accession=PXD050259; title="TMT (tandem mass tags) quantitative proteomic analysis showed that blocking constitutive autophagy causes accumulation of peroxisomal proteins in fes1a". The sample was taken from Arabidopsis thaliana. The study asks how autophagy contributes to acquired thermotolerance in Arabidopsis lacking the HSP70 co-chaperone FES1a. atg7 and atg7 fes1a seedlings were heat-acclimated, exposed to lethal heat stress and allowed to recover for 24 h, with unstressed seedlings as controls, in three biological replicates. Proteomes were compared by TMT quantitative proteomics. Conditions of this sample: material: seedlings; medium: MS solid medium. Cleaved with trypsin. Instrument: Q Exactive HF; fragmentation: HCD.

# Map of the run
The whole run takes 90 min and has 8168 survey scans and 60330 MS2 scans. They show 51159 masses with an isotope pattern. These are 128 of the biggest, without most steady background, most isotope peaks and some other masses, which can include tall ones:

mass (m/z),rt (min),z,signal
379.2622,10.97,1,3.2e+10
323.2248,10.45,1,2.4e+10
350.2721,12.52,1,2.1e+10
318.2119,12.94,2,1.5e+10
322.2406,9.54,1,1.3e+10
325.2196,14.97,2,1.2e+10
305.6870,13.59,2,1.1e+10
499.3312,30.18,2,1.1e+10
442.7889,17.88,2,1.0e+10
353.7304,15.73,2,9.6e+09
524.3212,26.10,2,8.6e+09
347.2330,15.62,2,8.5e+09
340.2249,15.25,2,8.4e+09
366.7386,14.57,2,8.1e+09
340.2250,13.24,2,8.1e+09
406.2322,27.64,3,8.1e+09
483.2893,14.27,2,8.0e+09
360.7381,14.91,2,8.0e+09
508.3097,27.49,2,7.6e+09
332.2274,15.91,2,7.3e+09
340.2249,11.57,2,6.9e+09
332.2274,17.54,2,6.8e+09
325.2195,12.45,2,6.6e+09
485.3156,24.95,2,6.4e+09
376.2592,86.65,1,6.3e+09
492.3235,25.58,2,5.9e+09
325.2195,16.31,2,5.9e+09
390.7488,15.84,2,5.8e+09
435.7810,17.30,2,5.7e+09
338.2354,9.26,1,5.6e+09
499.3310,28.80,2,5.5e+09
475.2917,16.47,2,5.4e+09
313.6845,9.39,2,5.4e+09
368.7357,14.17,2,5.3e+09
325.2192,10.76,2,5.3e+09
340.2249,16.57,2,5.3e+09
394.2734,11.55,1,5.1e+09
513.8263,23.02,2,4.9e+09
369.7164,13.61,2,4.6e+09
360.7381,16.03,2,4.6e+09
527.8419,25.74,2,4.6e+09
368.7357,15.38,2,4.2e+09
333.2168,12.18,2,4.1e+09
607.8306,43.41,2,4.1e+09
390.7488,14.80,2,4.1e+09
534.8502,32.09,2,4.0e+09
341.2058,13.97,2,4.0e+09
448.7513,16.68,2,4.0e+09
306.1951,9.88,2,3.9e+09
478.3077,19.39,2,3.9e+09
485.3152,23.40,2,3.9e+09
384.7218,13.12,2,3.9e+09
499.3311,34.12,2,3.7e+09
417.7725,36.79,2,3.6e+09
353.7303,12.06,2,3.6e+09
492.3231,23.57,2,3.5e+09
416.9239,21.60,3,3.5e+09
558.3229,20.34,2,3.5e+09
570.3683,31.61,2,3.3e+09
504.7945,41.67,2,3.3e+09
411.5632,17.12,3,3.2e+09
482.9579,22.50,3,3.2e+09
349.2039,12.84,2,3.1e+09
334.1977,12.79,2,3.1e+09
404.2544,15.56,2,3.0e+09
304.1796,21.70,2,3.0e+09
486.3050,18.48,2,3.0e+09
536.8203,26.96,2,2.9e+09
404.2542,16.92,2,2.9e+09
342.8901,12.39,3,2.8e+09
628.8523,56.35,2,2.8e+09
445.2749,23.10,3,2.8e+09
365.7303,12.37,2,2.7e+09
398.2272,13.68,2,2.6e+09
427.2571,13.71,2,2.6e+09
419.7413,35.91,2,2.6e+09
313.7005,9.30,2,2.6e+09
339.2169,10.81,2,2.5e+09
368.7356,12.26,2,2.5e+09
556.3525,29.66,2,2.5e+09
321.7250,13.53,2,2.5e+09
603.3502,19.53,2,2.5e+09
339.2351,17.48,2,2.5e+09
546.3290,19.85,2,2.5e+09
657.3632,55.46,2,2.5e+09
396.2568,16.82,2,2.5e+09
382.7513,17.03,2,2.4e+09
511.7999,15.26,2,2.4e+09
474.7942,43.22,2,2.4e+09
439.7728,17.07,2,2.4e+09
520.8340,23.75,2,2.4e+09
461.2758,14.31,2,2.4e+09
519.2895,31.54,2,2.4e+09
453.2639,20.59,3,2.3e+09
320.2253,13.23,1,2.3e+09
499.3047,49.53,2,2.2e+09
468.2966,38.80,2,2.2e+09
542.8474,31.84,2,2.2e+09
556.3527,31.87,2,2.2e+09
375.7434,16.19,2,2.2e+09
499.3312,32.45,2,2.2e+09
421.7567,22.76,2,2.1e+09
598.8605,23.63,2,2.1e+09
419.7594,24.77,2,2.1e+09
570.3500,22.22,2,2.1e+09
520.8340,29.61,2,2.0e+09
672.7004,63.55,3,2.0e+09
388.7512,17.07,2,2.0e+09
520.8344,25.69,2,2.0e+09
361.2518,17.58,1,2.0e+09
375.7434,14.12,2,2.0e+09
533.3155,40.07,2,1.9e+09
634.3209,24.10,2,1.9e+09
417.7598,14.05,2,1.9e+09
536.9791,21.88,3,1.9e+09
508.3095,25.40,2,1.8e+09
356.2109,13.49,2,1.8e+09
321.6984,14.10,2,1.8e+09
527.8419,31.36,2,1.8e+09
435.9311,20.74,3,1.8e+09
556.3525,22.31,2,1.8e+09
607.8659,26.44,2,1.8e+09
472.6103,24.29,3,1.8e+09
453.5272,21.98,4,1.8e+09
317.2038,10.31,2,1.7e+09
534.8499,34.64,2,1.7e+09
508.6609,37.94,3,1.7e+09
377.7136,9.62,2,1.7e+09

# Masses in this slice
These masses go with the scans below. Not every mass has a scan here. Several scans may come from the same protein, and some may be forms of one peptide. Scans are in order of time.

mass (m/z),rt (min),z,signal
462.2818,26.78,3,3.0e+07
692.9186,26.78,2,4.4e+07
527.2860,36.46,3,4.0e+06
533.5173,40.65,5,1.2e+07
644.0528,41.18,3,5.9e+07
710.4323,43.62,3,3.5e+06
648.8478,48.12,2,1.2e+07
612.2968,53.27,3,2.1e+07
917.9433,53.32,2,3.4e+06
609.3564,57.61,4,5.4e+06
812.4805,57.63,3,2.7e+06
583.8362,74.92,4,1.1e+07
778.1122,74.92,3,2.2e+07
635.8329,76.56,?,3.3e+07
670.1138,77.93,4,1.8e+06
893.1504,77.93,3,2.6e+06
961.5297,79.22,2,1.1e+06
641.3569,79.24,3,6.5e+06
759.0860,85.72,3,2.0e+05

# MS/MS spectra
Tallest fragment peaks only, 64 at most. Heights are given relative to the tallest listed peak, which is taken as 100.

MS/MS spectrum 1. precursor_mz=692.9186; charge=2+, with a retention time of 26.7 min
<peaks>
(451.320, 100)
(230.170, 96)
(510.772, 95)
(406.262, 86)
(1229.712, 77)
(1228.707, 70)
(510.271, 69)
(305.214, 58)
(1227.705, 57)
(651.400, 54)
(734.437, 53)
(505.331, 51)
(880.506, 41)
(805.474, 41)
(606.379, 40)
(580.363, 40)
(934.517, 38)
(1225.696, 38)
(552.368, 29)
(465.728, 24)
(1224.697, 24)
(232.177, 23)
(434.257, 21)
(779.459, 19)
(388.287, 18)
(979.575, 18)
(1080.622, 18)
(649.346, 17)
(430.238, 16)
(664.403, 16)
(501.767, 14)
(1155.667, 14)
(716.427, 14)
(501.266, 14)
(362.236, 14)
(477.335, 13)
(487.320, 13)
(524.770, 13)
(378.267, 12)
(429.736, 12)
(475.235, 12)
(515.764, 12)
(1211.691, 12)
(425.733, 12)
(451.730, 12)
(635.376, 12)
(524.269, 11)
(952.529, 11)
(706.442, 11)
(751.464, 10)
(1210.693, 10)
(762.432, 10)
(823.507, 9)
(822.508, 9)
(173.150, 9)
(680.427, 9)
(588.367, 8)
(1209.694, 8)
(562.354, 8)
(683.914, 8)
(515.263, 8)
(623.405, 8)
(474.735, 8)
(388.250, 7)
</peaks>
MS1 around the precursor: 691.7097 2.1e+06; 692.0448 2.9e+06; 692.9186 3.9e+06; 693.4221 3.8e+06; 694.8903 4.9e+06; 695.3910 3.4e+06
ID: [TMTpro]-TVTQAEK[TMTpro]
Certainty: 99%
Protein: Adenylate kinase 4 (ADK1, O82514) (or a close relative)
Peak labels:
tag ion 305.21
a1 378.27
b1 406.26
y1 451.32
a2 477.34
b2-H2O 487.32
b2 505.33
y2-H2O 562.35
y2 580.36
b3-H2O 588.37
b3 606.38
y3 651.40
parent-H2O++ 683.91
a4 706.44
b4-H2O 716.43
b4 734.44
y4-NH3 762.43
y4 779.46
b5 805.47
y5 880.51
b6 934.52
y6 979.58

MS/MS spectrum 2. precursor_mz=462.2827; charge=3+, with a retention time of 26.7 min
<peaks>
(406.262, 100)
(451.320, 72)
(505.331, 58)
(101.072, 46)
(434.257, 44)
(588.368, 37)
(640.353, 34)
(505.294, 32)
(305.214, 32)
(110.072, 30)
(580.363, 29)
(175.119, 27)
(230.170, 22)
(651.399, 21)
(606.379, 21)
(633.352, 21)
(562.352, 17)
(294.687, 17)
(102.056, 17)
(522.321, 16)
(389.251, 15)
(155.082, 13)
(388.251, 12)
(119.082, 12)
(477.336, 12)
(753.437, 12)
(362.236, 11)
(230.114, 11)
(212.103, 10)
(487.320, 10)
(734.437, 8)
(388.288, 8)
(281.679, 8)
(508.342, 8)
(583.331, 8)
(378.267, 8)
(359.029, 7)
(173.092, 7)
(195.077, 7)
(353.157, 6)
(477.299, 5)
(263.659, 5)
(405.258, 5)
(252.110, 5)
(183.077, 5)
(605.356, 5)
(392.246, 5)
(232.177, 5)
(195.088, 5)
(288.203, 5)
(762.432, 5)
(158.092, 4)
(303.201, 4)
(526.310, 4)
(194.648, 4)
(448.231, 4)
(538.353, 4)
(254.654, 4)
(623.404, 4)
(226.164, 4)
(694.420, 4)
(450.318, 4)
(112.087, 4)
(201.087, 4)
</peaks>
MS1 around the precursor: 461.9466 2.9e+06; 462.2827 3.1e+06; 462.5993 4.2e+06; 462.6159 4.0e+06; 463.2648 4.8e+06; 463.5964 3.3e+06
Same neutral mass as scan 1, at another charge and at about the same time. Recurring here: that scan's b1, b2, b3, b4, y1, y2 and y3.
ID: [TMTpro]-TVTQAEK[TMTpro]
Certainty: 99%
Protein: Adenylate kinase 4 (ADK1, O82514) (or a close relative)
Peak labels:
imm Q 101.07
imm E 102.06
int AE-CO 173.09
int AE-H2O 183.08
int AE 201.09
int TQ-H2O 212.10
y1++ 226.16
int TQ 230.11
y2-H2O++ 281.68
tag ion 305.21
a1 378.27
b1 406.26
y1 451.32
a2 477.34
b2-H2O 487.32
b2 505.33
y2-H2O 562.35
y2 580.36
b3-H2O 588.37
b3 606.38
y3 651.40
b4 734.44
y4-NH3 762.43
Looks chimeric with: [TMTpro]-EAQLGGHTLR (3+), giving y1 175.12, y2 288.20, y3 389.25, b2 505.29, y4 526.31, y5 583.33, b3 633.35, y6 640.35, y7 753.44

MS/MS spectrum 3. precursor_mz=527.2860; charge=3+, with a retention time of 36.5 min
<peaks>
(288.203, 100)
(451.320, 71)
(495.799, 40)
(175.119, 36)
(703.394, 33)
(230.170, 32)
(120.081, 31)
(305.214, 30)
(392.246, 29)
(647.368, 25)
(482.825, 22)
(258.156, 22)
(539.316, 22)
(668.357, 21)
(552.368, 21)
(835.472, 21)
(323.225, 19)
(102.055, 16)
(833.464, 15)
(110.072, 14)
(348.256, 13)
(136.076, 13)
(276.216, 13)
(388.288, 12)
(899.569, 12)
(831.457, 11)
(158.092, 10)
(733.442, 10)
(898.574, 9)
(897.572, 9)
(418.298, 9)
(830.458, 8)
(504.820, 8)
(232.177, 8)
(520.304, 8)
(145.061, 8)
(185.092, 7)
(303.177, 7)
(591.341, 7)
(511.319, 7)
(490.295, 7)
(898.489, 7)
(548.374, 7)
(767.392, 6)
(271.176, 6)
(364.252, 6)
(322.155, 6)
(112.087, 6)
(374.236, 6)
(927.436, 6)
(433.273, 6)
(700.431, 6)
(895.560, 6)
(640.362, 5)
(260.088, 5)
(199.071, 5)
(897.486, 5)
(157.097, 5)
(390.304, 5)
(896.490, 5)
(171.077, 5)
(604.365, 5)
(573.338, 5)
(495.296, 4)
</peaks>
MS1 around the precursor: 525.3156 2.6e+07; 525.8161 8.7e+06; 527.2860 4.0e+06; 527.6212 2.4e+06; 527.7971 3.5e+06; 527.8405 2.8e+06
ID: [TMTpro]-SFESGDTTK[TMTpro]
Certainty: 99%
Protein: Mitochondrial import inner membrane translocase subunit TIM23-2 (TIM23-2, Q38820)
Peak labels:
imm E 102.06
imm F 120.08
int SGD 260.09
tag ion 305.21
a1 364.25
b1 392.25
y1 451.32
a2 511.32
b2 539.32
y2 552.37
a3 640.36
b3 668.36
b6 927.44

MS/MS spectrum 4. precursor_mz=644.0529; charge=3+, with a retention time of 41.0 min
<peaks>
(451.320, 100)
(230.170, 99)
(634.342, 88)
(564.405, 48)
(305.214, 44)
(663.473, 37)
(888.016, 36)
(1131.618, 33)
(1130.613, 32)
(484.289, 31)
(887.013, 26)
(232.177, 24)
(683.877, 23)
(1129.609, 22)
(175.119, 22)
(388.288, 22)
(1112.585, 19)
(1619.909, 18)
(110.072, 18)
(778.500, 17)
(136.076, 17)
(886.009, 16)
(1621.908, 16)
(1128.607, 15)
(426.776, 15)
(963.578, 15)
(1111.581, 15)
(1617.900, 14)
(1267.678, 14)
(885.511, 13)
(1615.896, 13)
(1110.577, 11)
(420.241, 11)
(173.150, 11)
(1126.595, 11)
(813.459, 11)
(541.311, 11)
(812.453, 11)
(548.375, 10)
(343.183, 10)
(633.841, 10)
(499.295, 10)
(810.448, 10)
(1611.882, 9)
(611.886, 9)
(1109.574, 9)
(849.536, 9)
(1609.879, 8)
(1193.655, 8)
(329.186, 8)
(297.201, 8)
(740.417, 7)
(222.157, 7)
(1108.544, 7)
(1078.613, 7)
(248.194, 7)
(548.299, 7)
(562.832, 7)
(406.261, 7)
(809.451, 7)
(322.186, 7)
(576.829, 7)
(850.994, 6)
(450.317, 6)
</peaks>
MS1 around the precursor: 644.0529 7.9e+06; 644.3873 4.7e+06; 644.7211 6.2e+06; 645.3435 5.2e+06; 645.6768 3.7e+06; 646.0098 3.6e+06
ID: [TMTpro]-K[TMTpro]DDNADVLK[TMTpro]
Certainty: 99%
Protein: Adenylate kinase 4 (ADK1, O82514)
Peak labels:
tag ion 305.21
b2++ 426.78
y1 451.32
b3++ 484.29
b4++ 541.31
y2 564.41
b5++ 576.83
b6++ 634.34
y3 663.47
b7++ 683.88
b8++ 740.42
y4 778.50
y5 849.54
y6 963.58
y7 1078.61
b6 1267.68

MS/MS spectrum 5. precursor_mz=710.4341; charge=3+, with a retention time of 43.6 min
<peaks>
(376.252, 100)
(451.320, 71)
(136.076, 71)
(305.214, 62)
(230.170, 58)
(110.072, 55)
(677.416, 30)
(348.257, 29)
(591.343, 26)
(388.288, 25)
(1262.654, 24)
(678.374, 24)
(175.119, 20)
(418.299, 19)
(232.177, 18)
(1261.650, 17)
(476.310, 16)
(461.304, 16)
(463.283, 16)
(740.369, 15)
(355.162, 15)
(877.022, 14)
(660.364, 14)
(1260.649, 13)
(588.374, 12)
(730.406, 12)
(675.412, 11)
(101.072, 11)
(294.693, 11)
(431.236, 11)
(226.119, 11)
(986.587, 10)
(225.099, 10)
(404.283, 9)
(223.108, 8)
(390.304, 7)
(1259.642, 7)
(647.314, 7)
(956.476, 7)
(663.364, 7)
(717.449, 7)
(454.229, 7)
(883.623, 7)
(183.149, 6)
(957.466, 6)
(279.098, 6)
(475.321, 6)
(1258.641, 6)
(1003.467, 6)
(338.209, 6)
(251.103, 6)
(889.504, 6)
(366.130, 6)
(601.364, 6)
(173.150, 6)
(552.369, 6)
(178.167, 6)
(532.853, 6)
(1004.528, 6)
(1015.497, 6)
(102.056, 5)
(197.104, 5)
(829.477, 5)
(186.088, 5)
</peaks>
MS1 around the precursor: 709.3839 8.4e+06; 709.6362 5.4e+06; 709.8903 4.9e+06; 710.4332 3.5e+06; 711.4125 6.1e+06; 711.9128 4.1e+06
ID: [TMTpro]-APQEVTSEVK[TMTpro]K[TMTpro] via the M+1 peak
Certainty: 99%
Protein: Adenylate kinase 4 (ADK1, O82514)
Peak labels:
imm Q 101.07
imm E 102.06
tag ion 305.21
a1 348.26
int PQE 355.16
b1 376.25
y1 451.32
int PQEV 454.23
b3 601.36
b4 730.41
b5 829.48
y10++ 877.02
y2 883.62

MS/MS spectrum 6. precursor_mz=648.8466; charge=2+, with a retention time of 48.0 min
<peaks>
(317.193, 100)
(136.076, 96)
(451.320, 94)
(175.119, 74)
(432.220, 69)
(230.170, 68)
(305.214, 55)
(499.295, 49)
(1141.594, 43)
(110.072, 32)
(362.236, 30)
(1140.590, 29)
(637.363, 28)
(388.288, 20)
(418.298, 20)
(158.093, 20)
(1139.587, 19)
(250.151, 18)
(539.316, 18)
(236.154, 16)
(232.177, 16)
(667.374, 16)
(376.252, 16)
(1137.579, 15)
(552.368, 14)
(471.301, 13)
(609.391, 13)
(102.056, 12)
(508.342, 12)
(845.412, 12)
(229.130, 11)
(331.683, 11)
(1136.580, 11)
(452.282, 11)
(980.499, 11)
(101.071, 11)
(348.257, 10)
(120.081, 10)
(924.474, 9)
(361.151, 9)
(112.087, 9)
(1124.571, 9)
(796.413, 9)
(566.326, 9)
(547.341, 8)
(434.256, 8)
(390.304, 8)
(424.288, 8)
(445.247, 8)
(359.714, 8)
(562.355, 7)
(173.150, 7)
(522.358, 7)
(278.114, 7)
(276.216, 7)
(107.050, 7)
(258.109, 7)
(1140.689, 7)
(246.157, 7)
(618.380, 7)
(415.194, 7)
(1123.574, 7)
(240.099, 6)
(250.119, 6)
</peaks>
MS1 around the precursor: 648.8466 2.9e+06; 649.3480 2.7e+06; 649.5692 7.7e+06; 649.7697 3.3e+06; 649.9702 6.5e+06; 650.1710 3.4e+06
ID: [TMTpro]-FGGAIDDAAR
Certainty: 99%
Protein: ATP-citrate synthase beta chain protein 1 (ACLB-1, Q9C522) (or a close relative)
Peak labels:
imm R-NH3 112.09
imm F 120.08
y1-NH3 158.09
y1 175.12
y2-NH3 229.13
y2 246.16
int DAA 258.11
tag ion 305.21
y3 317.19
y4-NH3 415.19
a1 424.29
y4 432.22
b1 452.28
b3 566.33
b4 637.36
y9 845.41
b7 980.50

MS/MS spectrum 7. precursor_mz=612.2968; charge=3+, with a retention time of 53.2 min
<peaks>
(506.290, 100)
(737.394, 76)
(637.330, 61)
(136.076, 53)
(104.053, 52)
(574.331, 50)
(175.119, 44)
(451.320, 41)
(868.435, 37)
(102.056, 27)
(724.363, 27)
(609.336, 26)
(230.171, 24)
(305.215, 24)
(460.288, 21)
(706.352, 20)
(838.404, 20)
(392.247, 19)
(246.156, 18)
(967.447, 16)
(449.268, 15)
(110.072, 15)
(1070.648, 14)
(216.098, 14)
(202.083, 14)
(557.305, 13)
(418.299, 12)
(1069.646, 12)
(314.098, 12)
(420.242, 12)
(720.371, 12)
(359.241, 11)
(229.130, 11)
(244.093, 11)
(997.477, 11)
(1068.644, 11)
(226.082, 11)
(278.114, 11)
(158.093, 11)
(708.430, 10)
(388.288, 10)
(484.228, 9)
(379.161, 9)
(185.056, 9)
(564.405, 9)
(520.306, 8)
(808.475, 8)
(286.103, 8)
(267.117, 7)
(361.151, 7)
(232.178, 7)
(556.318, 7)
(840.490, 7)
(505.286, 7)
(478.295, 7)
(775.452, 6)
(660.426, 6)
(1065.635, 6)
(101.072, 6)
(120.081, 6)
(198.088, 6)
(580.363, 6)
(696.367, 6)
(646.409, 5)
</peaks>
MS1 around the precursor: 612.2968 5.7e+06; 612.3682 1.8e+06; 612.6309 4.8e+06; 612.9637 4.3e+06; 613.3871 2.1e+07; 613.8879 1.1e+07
ID: [TMTpro]-SGGMSNEMYNTIAR
Certainty: 99%
Protein: ATP-citrate synthase beta chain protein 1 (ACLB-1, Q9C522)
Peak labels:
imm E 102.06
imm M 104.05
imm Y 136.08
y1-NH3 158.09
y1 175.12
int NT-H2O 198.09
int SN 202.08
int NT 216.10
int NE-H2O 226.08
y2-NH3 229.13
int NE 244.09
y2 246.16
int YN 278.11
tag ion 305.22
y3 359.24
int YNT-H2O 361.15
int YNT 379.16
b1 392.25
b2 449.27
y4 460.29
a3 478.30
b3 506.29
y5-H2O 556.32
y5-NH3 557.31
y5 574.33
a4 609.34
b4 637.33
a5 696.37
b5-H2O 706.35
y6-NH3 720.37
b5 724.36
y6 737.39
b6 838.40
y7 868.44
b7 967.45
y8 997.48

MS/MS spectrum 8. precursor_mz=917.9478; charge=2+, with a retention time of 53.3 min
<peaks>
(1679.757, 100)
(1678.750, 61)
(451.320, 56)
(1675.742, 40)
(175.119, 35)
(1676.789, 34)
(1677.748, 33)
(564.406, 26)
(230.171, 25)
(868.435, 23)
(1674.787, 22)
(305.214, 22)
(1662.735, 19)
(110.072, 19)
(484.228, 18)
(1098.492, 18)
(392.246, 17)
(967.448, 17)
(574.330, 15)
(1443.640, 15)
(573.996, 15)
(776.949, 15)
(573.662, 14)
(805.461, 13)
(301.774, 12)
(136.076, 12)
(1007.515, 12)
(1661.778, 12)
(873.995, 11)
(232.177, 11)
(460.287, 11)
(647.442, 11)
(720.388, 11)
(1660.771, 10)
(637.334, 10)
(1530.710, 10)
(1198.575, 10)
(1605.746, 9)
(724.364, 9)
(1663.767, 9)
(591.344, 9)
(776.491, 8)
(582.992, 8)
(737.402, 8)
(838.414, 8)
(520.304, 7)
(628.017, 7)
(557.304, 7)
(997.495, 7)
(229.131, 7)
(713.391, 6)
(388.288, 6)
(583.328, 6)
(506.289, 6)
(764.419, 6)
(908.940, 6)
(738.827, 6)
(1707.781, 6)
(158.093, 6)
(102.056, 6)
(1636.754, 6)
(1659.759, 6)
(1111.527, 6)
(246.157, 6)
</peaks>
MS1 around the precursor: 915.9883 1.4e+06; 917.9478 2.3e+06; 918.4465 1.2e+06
Same neutral mass as scan 7, in a different charge state and at about the same time. Recurring here: that scan's b7, y1, y2, y4, y5, y6, y7 and y8.
ID: [TMTpro]-SGGMSNEMYNTIAR
Certainty: 90%
Protein: ATP-citrate synthase beta chain protein 1 (ACLB-1, Q9C522)
Peak labels:
imm E 102.06
imm Y 136.08
y1-NH3 158.09
y1 175.12
y2-NH3 229.13
y2 246.16
tag ion 305.21
b1 392.25
y4 460.29
b3 506.29
y5-NH3 557.30
y5 574.33
b4 637.33
b5 724.36
y6 737.40
b6 838.41
y7 868.44
parent-H2O++ 908.94
b7 967.45
y8 997.50
b8 1098.49
y9 1111.53
y10 1198.58
y13 1443.64
b13 1660.77
b13 isotope 1661.78

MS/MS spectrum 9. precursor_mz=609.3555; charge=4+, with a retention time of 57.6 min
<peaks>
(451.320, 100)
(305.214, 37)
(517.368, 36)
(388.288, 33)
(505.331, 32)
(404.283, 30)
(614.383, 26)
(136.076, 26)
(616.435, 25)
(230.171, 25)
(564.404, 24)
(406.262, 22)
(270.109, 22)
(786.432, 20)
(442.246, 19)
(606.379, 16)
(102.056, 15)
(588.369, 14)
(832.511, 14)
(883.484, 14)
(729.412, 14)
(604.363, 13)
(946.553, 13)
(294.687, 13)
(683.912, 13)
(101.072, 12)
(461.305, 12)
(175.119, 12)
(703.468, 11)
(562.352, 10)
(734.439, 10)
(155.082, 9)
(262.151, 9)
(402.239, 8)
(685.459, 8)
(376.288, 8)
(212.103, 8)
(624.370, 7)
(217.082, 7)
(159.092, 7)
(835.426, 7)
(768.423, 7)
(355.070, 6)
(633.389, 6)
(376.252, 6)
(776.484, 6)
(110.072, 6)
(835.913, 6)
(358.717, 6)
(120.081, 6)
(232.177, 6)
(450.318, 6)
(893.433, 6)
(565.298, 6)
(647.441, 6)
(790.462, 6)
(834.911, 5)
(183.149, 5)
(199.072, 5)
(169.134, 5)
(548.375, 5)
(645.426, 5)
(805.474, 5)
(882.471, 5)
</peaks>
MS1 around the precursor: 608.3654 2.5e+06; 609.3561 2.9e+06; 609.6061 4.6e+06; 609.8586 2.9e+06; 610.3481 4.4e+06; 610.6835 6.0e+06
Compared with scan 2, this peptide measures about 1049.57 Da heavier. Shared peaks include that scan's b1, b2, b3, b4 and y1.
ID: [TMTpro]-TVTQAEK[TMTpro]LDEM[Oxidation]LK[TMTpro]
Certainty: 99%
Protein: Adenylate kinase 4 (ADK1, O82514)
Peak labels:
imm Q 101.07
imm E 102.06
tag ion 305.21
b1 406.26
y1 451.32
b2 505.33
y2 564.40
b3-H2O 588.37
b3 606.38
int AEK[TMTpro] 633.39
y3-CH4SO 647.44
b7++ 683.91
b4 734.44
y4-CH4SO 776.48
int EK[TMTpro]LD 790.46
b5 805.47

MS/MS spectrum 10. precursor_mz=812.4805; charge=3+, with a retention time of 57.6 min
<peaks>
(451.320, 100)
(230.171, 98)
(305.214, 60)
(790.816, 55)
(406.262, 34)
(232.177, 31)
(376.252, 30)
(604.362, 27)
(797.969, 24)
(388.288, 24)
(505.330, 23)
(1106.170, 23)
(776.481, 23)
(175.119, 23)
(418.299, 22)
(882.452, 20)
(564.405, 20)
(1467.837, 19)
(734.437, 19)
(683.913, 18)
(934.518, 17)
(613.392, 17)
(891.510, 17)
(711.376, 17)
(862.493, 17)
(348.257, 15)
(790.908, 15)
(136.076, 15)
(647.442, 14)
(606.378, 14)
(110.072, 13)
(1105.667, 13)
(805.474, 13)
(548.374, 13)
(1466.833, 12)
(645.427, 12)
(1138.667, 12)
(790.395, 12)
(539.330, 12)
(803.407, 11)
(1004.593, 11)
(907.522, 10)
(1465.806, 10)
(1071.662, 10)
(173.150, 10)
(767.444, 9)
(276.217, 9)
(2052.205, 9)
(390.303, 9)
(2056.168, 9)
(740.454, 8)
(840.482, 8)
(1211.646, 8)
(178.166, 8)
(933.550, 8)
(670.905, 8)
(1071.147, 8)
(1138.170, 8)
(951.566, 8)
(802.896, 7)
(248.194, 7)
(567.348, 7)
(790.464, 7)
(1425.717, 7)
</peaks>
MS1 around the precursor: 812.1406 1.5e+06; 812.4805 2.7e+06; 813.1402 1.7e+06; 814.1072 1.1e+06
ID: [TMTpro]-TVTQAEK[TMTpro]LDEM[Oxidation]LK[TMTpro] via the M+1 peak
Certainty: 90%
Protein: Adenylate kinase 4 (ADK1, O82514)
Peak labels:
tag ion 305.21
b1 406.26
y1 451.32
b2 505.33
y2 564.41
b3 606.38
y3-CH4SO 647.44
b7++ 683.91
b4 734.44
b8++ 740.45
y4-CH4SO 776.48
int EK[TMTpro]LD 790.46
b9++ 797.97
b5 805.47
y4 840.48
b10++ 862.49
y5-CH4SO 891.51
b6 934.52
y6-CH4SO 1004.59

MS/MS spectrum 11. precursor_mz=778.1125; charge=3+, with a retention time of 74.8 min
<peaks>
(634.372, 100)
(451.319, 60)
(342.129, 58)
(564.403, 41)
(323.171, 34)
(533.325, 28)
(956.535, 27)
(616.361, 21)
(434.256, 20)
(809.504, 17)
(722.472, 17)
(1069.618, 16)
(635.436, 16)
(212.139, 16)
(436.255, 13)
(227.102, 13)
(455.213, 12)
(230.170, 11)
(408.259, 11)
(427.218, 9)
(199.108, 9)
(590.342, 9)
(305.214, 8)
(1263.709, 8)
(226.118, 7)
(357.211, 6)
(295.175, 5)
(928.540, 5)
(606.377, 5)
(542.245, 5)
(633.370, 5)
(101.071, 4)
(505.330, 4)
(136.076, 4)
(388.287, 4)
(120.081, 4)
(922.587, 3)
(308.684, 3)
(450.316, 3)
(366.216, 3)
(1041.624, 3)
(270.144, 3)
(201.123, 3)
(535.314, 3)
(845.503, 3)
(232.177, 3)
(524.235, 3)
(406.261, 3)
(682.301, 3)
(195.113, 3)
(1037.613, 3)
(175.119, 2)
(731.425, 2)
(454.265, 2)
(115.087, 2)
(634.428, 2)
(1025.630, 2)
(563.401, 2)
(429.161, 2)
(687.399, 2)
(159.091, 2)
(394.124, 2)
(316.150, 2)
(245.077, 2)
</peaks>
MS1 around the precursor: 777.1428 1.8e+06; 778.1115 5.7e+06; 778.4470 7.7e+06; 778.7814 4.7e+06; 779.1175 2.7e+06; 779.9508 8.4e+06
ID: [TMTpro]-EVTPPQIPEDLSSAIK[TMTpro]
Certainty: 99%
Protein: ATP-citrate synthase beta chain protein 1 (ACLB-1, Q9C522)
Peak labels:
imm Q 101.07
int PP 195.11
int TP 199.11
int VT 201.12
int PQ 226.12
int PE 227.10
int ED 245.08
tag ion 305.21
int DLS 316.15
int PPQ 323.17
int PED 342.13
a1 406.26
b1 434.26
int PPQI 436.26
y1 451.32
int IPED 455.21
a2 505.33
b2 533.33
int PEDLS 542.25
y2 564.40
a3 606.38
b3-H2O 616.36
b3 634.37
y3 635.44
y4 722.47
b4 731.43
y5 809.50
y6 922.59
a6 928.54
b6 956.54
y7 1037.61
a7 1041.62
b7 1069.62
y9 1263.71

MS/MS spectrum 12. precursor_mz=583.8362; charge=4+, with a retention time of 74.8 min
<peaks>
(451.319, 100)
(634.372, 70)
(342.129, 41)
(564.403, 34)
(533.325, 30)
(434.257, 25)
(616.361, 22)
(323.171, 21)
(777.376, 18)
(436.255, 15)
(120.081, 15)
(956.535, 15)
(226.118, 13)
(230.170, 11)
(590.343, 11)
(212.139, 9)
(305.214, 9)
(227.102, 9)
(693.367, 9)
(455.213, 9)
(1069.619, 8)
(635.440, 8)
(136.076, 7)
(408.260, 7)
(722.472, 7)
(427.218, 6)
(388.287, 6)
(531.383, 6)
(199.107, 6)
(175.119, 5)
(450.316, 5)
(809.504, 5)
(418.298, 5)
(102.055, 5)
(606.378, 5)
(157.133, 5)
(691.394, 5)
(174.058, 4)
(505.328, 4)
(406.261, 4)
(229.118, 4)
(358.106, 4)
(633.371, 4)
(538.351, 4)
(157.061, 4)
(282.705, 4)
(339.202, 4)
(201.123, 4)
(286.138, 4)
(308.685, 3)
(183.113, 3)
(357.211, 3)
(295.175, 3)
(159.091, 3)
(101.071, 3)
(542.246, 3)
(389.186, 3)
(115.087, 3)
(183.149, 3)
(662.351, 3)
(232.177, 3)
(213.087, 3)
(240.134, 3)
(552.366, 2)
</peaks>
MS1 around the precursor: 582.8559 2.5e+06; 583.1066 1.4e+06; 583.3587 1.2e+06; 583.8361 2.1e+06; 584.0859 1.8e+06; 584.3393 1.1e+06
The same neutral mass as scan 11, in a different charge state and at about the same time. Shared peaks include scan 11's b3, b6, b7, y1, y2, y3, y4 and y5.
ID: [TMTpro]-EVTPPQIPEDLSSAIK[TMTpro]
Certainty: 99%
Protein: ATP-citrate synthase beta chain protein 1 (ACLB-1, Q9C522)
Peak labels:
imm Q 101.07
imm E 102.06
int VT-H2O 183.11
int TP 199.11
int VT 201.12
int PQ 226.12
int PE 227.10
int DL 229.12
y2++ 282.71
tag ion 305.21
int PPQ 323.17
int PQI 339.20
int PED 342.13
a1 406.26
b1 434.26
int PPQI 436.26
y1 451.32
int IPED 455.21
a2 505.33
b2 533.33
int PEDLS 542.25
y2 564.40
a3 606.38
b3-H2O 616.36
b3 634.37
y3 635.44
int PPQIPE 662.35
y4 722.47
y5 809.50
b6 956.54
b7 1069.62

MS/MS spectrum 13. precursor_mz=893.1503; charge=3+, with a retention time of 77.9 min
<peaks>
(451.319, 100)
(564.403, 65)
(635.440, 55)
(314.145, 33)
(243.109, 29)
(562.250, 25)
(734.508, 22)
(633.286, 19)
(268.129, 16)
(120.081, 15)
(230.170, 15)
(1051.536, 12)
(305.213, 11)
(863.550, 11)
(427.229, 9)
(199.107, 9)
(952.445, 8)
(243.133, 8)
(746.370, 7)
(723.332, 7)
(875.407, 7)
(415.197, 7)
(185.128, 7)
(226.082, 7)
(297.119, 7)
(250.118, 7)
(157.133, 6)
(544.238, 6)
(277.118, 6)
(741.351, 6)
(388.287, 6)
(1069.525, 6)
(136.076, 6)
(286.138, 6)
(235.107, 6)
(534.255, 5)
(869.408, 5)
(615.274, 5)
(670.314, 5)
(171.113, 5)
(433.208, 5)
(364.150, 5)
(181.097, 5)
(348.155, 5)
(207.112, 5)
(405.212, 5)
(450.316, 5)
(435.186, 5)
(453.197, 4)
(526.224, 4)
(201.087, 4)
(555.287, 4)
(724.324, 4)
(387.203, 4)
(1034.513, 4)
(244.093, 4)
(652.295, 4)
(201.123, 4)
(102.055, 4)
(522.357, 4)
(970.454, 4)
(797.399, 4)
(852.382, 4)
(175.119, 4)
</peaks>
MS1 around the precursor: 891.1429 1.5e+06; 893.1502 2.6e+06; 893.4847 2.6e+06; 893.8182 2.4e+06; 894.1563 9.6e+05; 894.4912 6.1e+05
ID: NQALQDAGATVPTSFEALEVAIK[TMTpro]
Certainty: 99%
Protein: ATP-citrate synthase beta chain protein 1 (ACLB-1, Q9C522)
Peak labels:
imm E 102.06
imm F 120.08
int AL-CO 157.13
int VA 171.11
int PT-H2O 181.10
int AL 185.13
int PT 199.11
int EA 201.09
int TV 201.12
int SF-CO 207.11
b2-NH3 226.08
int SF 235.11
b2 243.11
int LE 243.13
int QD 244.09
int PTS-H2O 268.13
int FE 277.12
int PTS 286.14
b3-NH3 297.12
tag ion 305.21
b3 314.15
int FEA 348.16
int SFE 364.15
b4 427.23
int PTSF 433.21
int SFEA 435.19
y1 451.32
b5 555.29
int PTSFE 562.25
y2 564.40
int PTSFEA 633.29
y3 635.44
b6 670.31
b7-NH3 724.32
y4 734.51
b7 741.35
b9-NH3 852.38
y5 863.55
b9 869.41
b10-H2O 952.45
b10 970.45
b11 1069.53

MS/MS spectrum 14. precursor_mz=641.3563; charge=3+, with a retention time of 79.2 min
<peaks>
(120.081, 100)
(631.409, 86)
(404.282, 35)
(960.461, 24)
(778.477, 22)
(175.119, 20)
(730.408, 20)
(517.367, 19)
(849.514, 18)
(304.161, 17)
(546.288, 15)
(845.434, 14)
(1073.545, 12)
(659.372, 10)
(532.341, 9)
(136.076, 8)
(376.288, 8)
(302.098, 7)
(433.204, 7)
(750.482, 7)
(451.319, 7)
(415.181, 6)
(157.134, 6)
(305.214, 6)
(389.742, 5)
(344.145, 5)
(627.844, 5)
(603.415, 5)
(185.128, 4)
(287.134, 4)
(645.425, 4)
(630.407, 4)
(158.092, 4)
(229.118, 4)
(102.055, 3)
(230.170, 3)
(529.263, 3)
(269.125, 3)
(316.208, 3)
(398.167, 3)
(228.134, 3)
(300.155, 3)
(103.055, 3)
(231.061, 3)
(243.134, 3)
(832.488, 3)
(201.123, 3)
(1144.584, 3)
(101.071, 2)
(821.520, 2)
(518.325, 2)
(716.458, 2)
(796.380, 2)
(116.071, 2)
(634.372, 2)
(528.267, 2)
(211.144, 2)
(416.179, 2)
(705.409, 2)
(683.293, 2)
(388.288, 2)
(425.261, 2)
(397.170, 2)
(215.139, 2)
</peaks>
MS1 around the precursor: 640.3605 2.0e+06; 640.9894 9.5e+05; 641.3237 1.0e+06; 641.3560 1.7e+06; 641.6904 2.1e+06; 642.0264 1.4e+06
ID: [TMTpro]-VLNFAIDDAILEER
Certainty: 99%
Protein: Adenylate kinase 4 (ADK1, O82514)
Peak labels:
imm E 102.06
imm F 120.08
int AI-CO 157.13
y1-NH3 158.09
y1 175.12
int AI 185.13
int ID-CO 201.12
int LE-CO 215.14
int LN 228.13
int ID 229.12
int DD 231.06
int LE 243.13
y2-NH3 287.13
int AID 300.16
int DDA 302.10
y2 304.16
tag ion 305.21
int IDD 344.15
a1 376.29
b1 404.28
int AIDD 415.18
y3-NH3 416.18
y3 433.20
b2 517.37
y4-NH3 529.26
y4 546.29
a3 603.42
b3 631.41
y5 659.37
y6 730.41
a4 750.48
b4 778.48
a5 821.52
b5-NH3 832.49
y7 845.43
b5 849.51
y8 960.46
y9 1073.55
y10 1144.58

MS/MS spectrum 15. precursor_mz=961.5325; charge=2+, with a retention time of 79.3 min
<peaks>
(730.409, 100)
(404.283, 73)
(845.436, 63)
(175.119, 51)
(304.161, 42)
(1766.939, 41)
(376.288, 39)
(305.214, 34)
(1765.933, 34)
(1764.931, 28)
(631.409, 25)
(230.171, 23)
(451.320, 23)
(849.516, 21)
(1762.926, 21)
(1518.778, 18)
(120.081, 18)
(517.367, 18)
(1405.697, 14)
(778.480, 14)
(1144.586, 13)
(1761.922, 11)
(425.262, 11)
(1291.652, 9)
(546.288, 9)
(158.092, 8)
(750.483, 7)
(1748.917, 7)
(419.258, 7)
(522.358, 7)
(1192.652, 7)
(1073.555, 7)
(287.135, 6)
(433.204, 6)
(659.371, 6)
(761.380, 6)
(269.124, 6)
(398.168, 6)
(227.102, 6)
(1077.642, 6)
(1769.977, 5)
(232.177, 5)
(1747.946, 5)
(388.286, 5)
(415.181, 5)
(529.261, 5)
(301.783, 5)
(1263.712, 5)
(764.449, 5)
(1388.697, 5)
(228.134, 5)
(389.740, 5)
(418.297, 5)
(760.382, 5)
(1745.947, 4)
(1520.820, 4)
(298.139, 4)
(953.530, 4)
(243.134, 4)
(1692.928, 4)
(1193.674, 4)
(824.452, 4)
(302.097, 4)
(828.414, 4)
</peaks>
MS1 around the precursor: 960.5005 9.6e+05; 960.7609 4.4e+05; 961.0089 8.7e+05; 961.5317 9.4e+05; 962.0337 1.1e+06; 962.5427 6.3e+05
Same neutral mass as scan 14, in a different charge state and at about the same time. Shared peaks include that scan's y2, y3, y4, y5, y6, y7, y9 and y10.
ID: [TMTpro]-VLNFAIDDAILEER
Certainty: 99%
Protein: Adenylate kinase 4 (ADK1, O82514)
Peak labels:
imm F 120.08
y1-NH3 158.09
y1 175.12
int LN 228.13
int LE 243.13
y2-NH3 287.14
int DDA 302.10
y2 304.16
tag ion 305.21
a1 376.29
b1 404.28
int AIDD 415.18
y3 433.20
b2 517.37
y4-NH3 529.26
y4 546.29
b3 631.41
y5 659.37
y6 730.41
a4 750.48
b4 778.48
y7-NH3 828.41
y7 845.44
b5 849.52
y9 1073.56
y10 1144.59
b8 1192.65
y11 1291.65
y12 1405.70
y13 1518.78
b13 1747.95

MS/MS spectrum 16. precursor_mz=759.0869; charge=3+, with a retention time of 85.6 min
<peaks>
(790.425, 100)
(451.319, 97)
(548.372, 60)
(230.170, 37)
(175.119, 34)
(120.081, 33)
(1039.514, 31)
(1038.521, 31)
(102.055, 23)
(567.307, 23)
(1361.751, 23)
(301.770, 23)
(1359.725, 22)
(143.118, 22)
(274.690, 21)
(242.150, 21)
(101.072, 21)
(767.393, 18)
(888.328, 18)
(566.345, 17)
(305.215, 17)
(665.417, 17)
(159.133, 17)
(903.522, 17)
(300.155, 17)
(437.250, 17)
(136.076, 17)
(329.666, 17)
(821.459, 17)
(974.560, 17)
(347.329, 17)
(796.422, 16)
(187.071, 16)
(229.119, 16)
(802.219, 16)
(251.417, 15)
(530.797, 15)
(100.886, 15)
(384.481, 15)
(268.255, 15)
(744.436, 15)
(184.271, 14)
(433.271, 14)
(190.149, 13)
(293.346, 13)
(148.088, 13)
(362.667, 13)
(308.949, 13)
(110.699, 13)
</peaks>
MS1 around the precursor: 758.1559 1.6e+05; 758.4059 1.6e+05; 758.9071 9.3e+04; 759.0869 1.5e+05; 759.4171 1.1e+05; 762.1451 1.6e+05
ID: no peptide assigned

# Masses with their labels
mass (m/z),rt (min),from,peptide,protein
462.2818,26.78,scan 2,[TMTpro]-TVTQAEK[TMTpro],ADK1 (or a close relative)
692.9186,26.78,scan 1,[TMTpro]-TVTQAEK[TMTpro],ADK1 (or a close relative)
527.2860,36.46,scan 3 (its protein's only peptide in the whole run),[TMTpro]-SFESGDTTK[TMTpro],TIM23-2 (rests on one peptide)
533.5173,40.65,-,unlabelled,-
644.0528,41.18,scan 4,[TMTpro]-K[TMTpro]DDNADVLK[TMTpro],ADK1
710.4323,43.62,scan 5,[TMTpro]-APQEVTSEVK[TMTpro]K[TMTpro] via the M+1 peak,ADK1
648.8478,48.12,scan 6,[TMTpro]-FGGAIDDAAR,ACLB-1 (or a close relative)
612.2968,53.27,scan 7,[TMTpro]-SGGMSNEMYNTIAR,ACLB-1
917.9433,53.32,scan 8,[TMTpro]-SGGMSNEMYNTIAR,ACLB-1
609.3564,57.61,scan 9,[TMTpro]-TVTQAEK[TMTpro]LDEM[Oxidation]LK[TMTpro],ADK1
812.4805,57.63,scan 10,[TMTpro]-TVTQAEK[TMTpro]LDEM[Oxidation]LK[TMTpro] via the M+1 peak,ADK1
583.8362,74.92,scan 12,[TMTpro]-EVTPPQIPEDLSSAIK[TMTpro],ACLB-1
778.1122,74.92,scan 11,[TMTpro]-EVTPPQIPEDLSSAIK[TMTpro],ACLB-1
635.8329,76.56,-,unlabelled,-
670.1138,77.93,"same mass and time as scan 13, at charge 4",NQALQDAGATVPTSFEALEVAIK[TMTpro],ACLB-1
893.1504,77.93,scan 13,NQALQDAGATVPTSFEALEVAIK[TMTpro],ACLB-1
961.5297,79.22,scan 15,[TMTpro]-VLNFAIDDAILEER,ADK1
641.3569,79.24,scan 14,[TMTpro]-VLNFAIDDAILEER,ADK1
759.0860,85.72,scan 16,unlabelled,-

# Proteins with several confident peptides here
- Scans 1, 2, 4, 5, 9, 10, 14 and 15: 5 peptides of Adenylate kinase 4 (ADK1, O82514). These scans cover residues 122-134, 143-156, 194-202 and 233-243 of its 246 residues. 1 of the peptides could also come from a close relative.
- Scans 6, 7, 8, 11, 12 and 13: 4 peptides of ATP-citrate synthase beta chain protein 1 (ACLB-1, Q9C522). These scans cover residues 176-189, 289-311, 328-343 and 448-457 of its 608 residues. 1 of the peptides could also come from a close relative.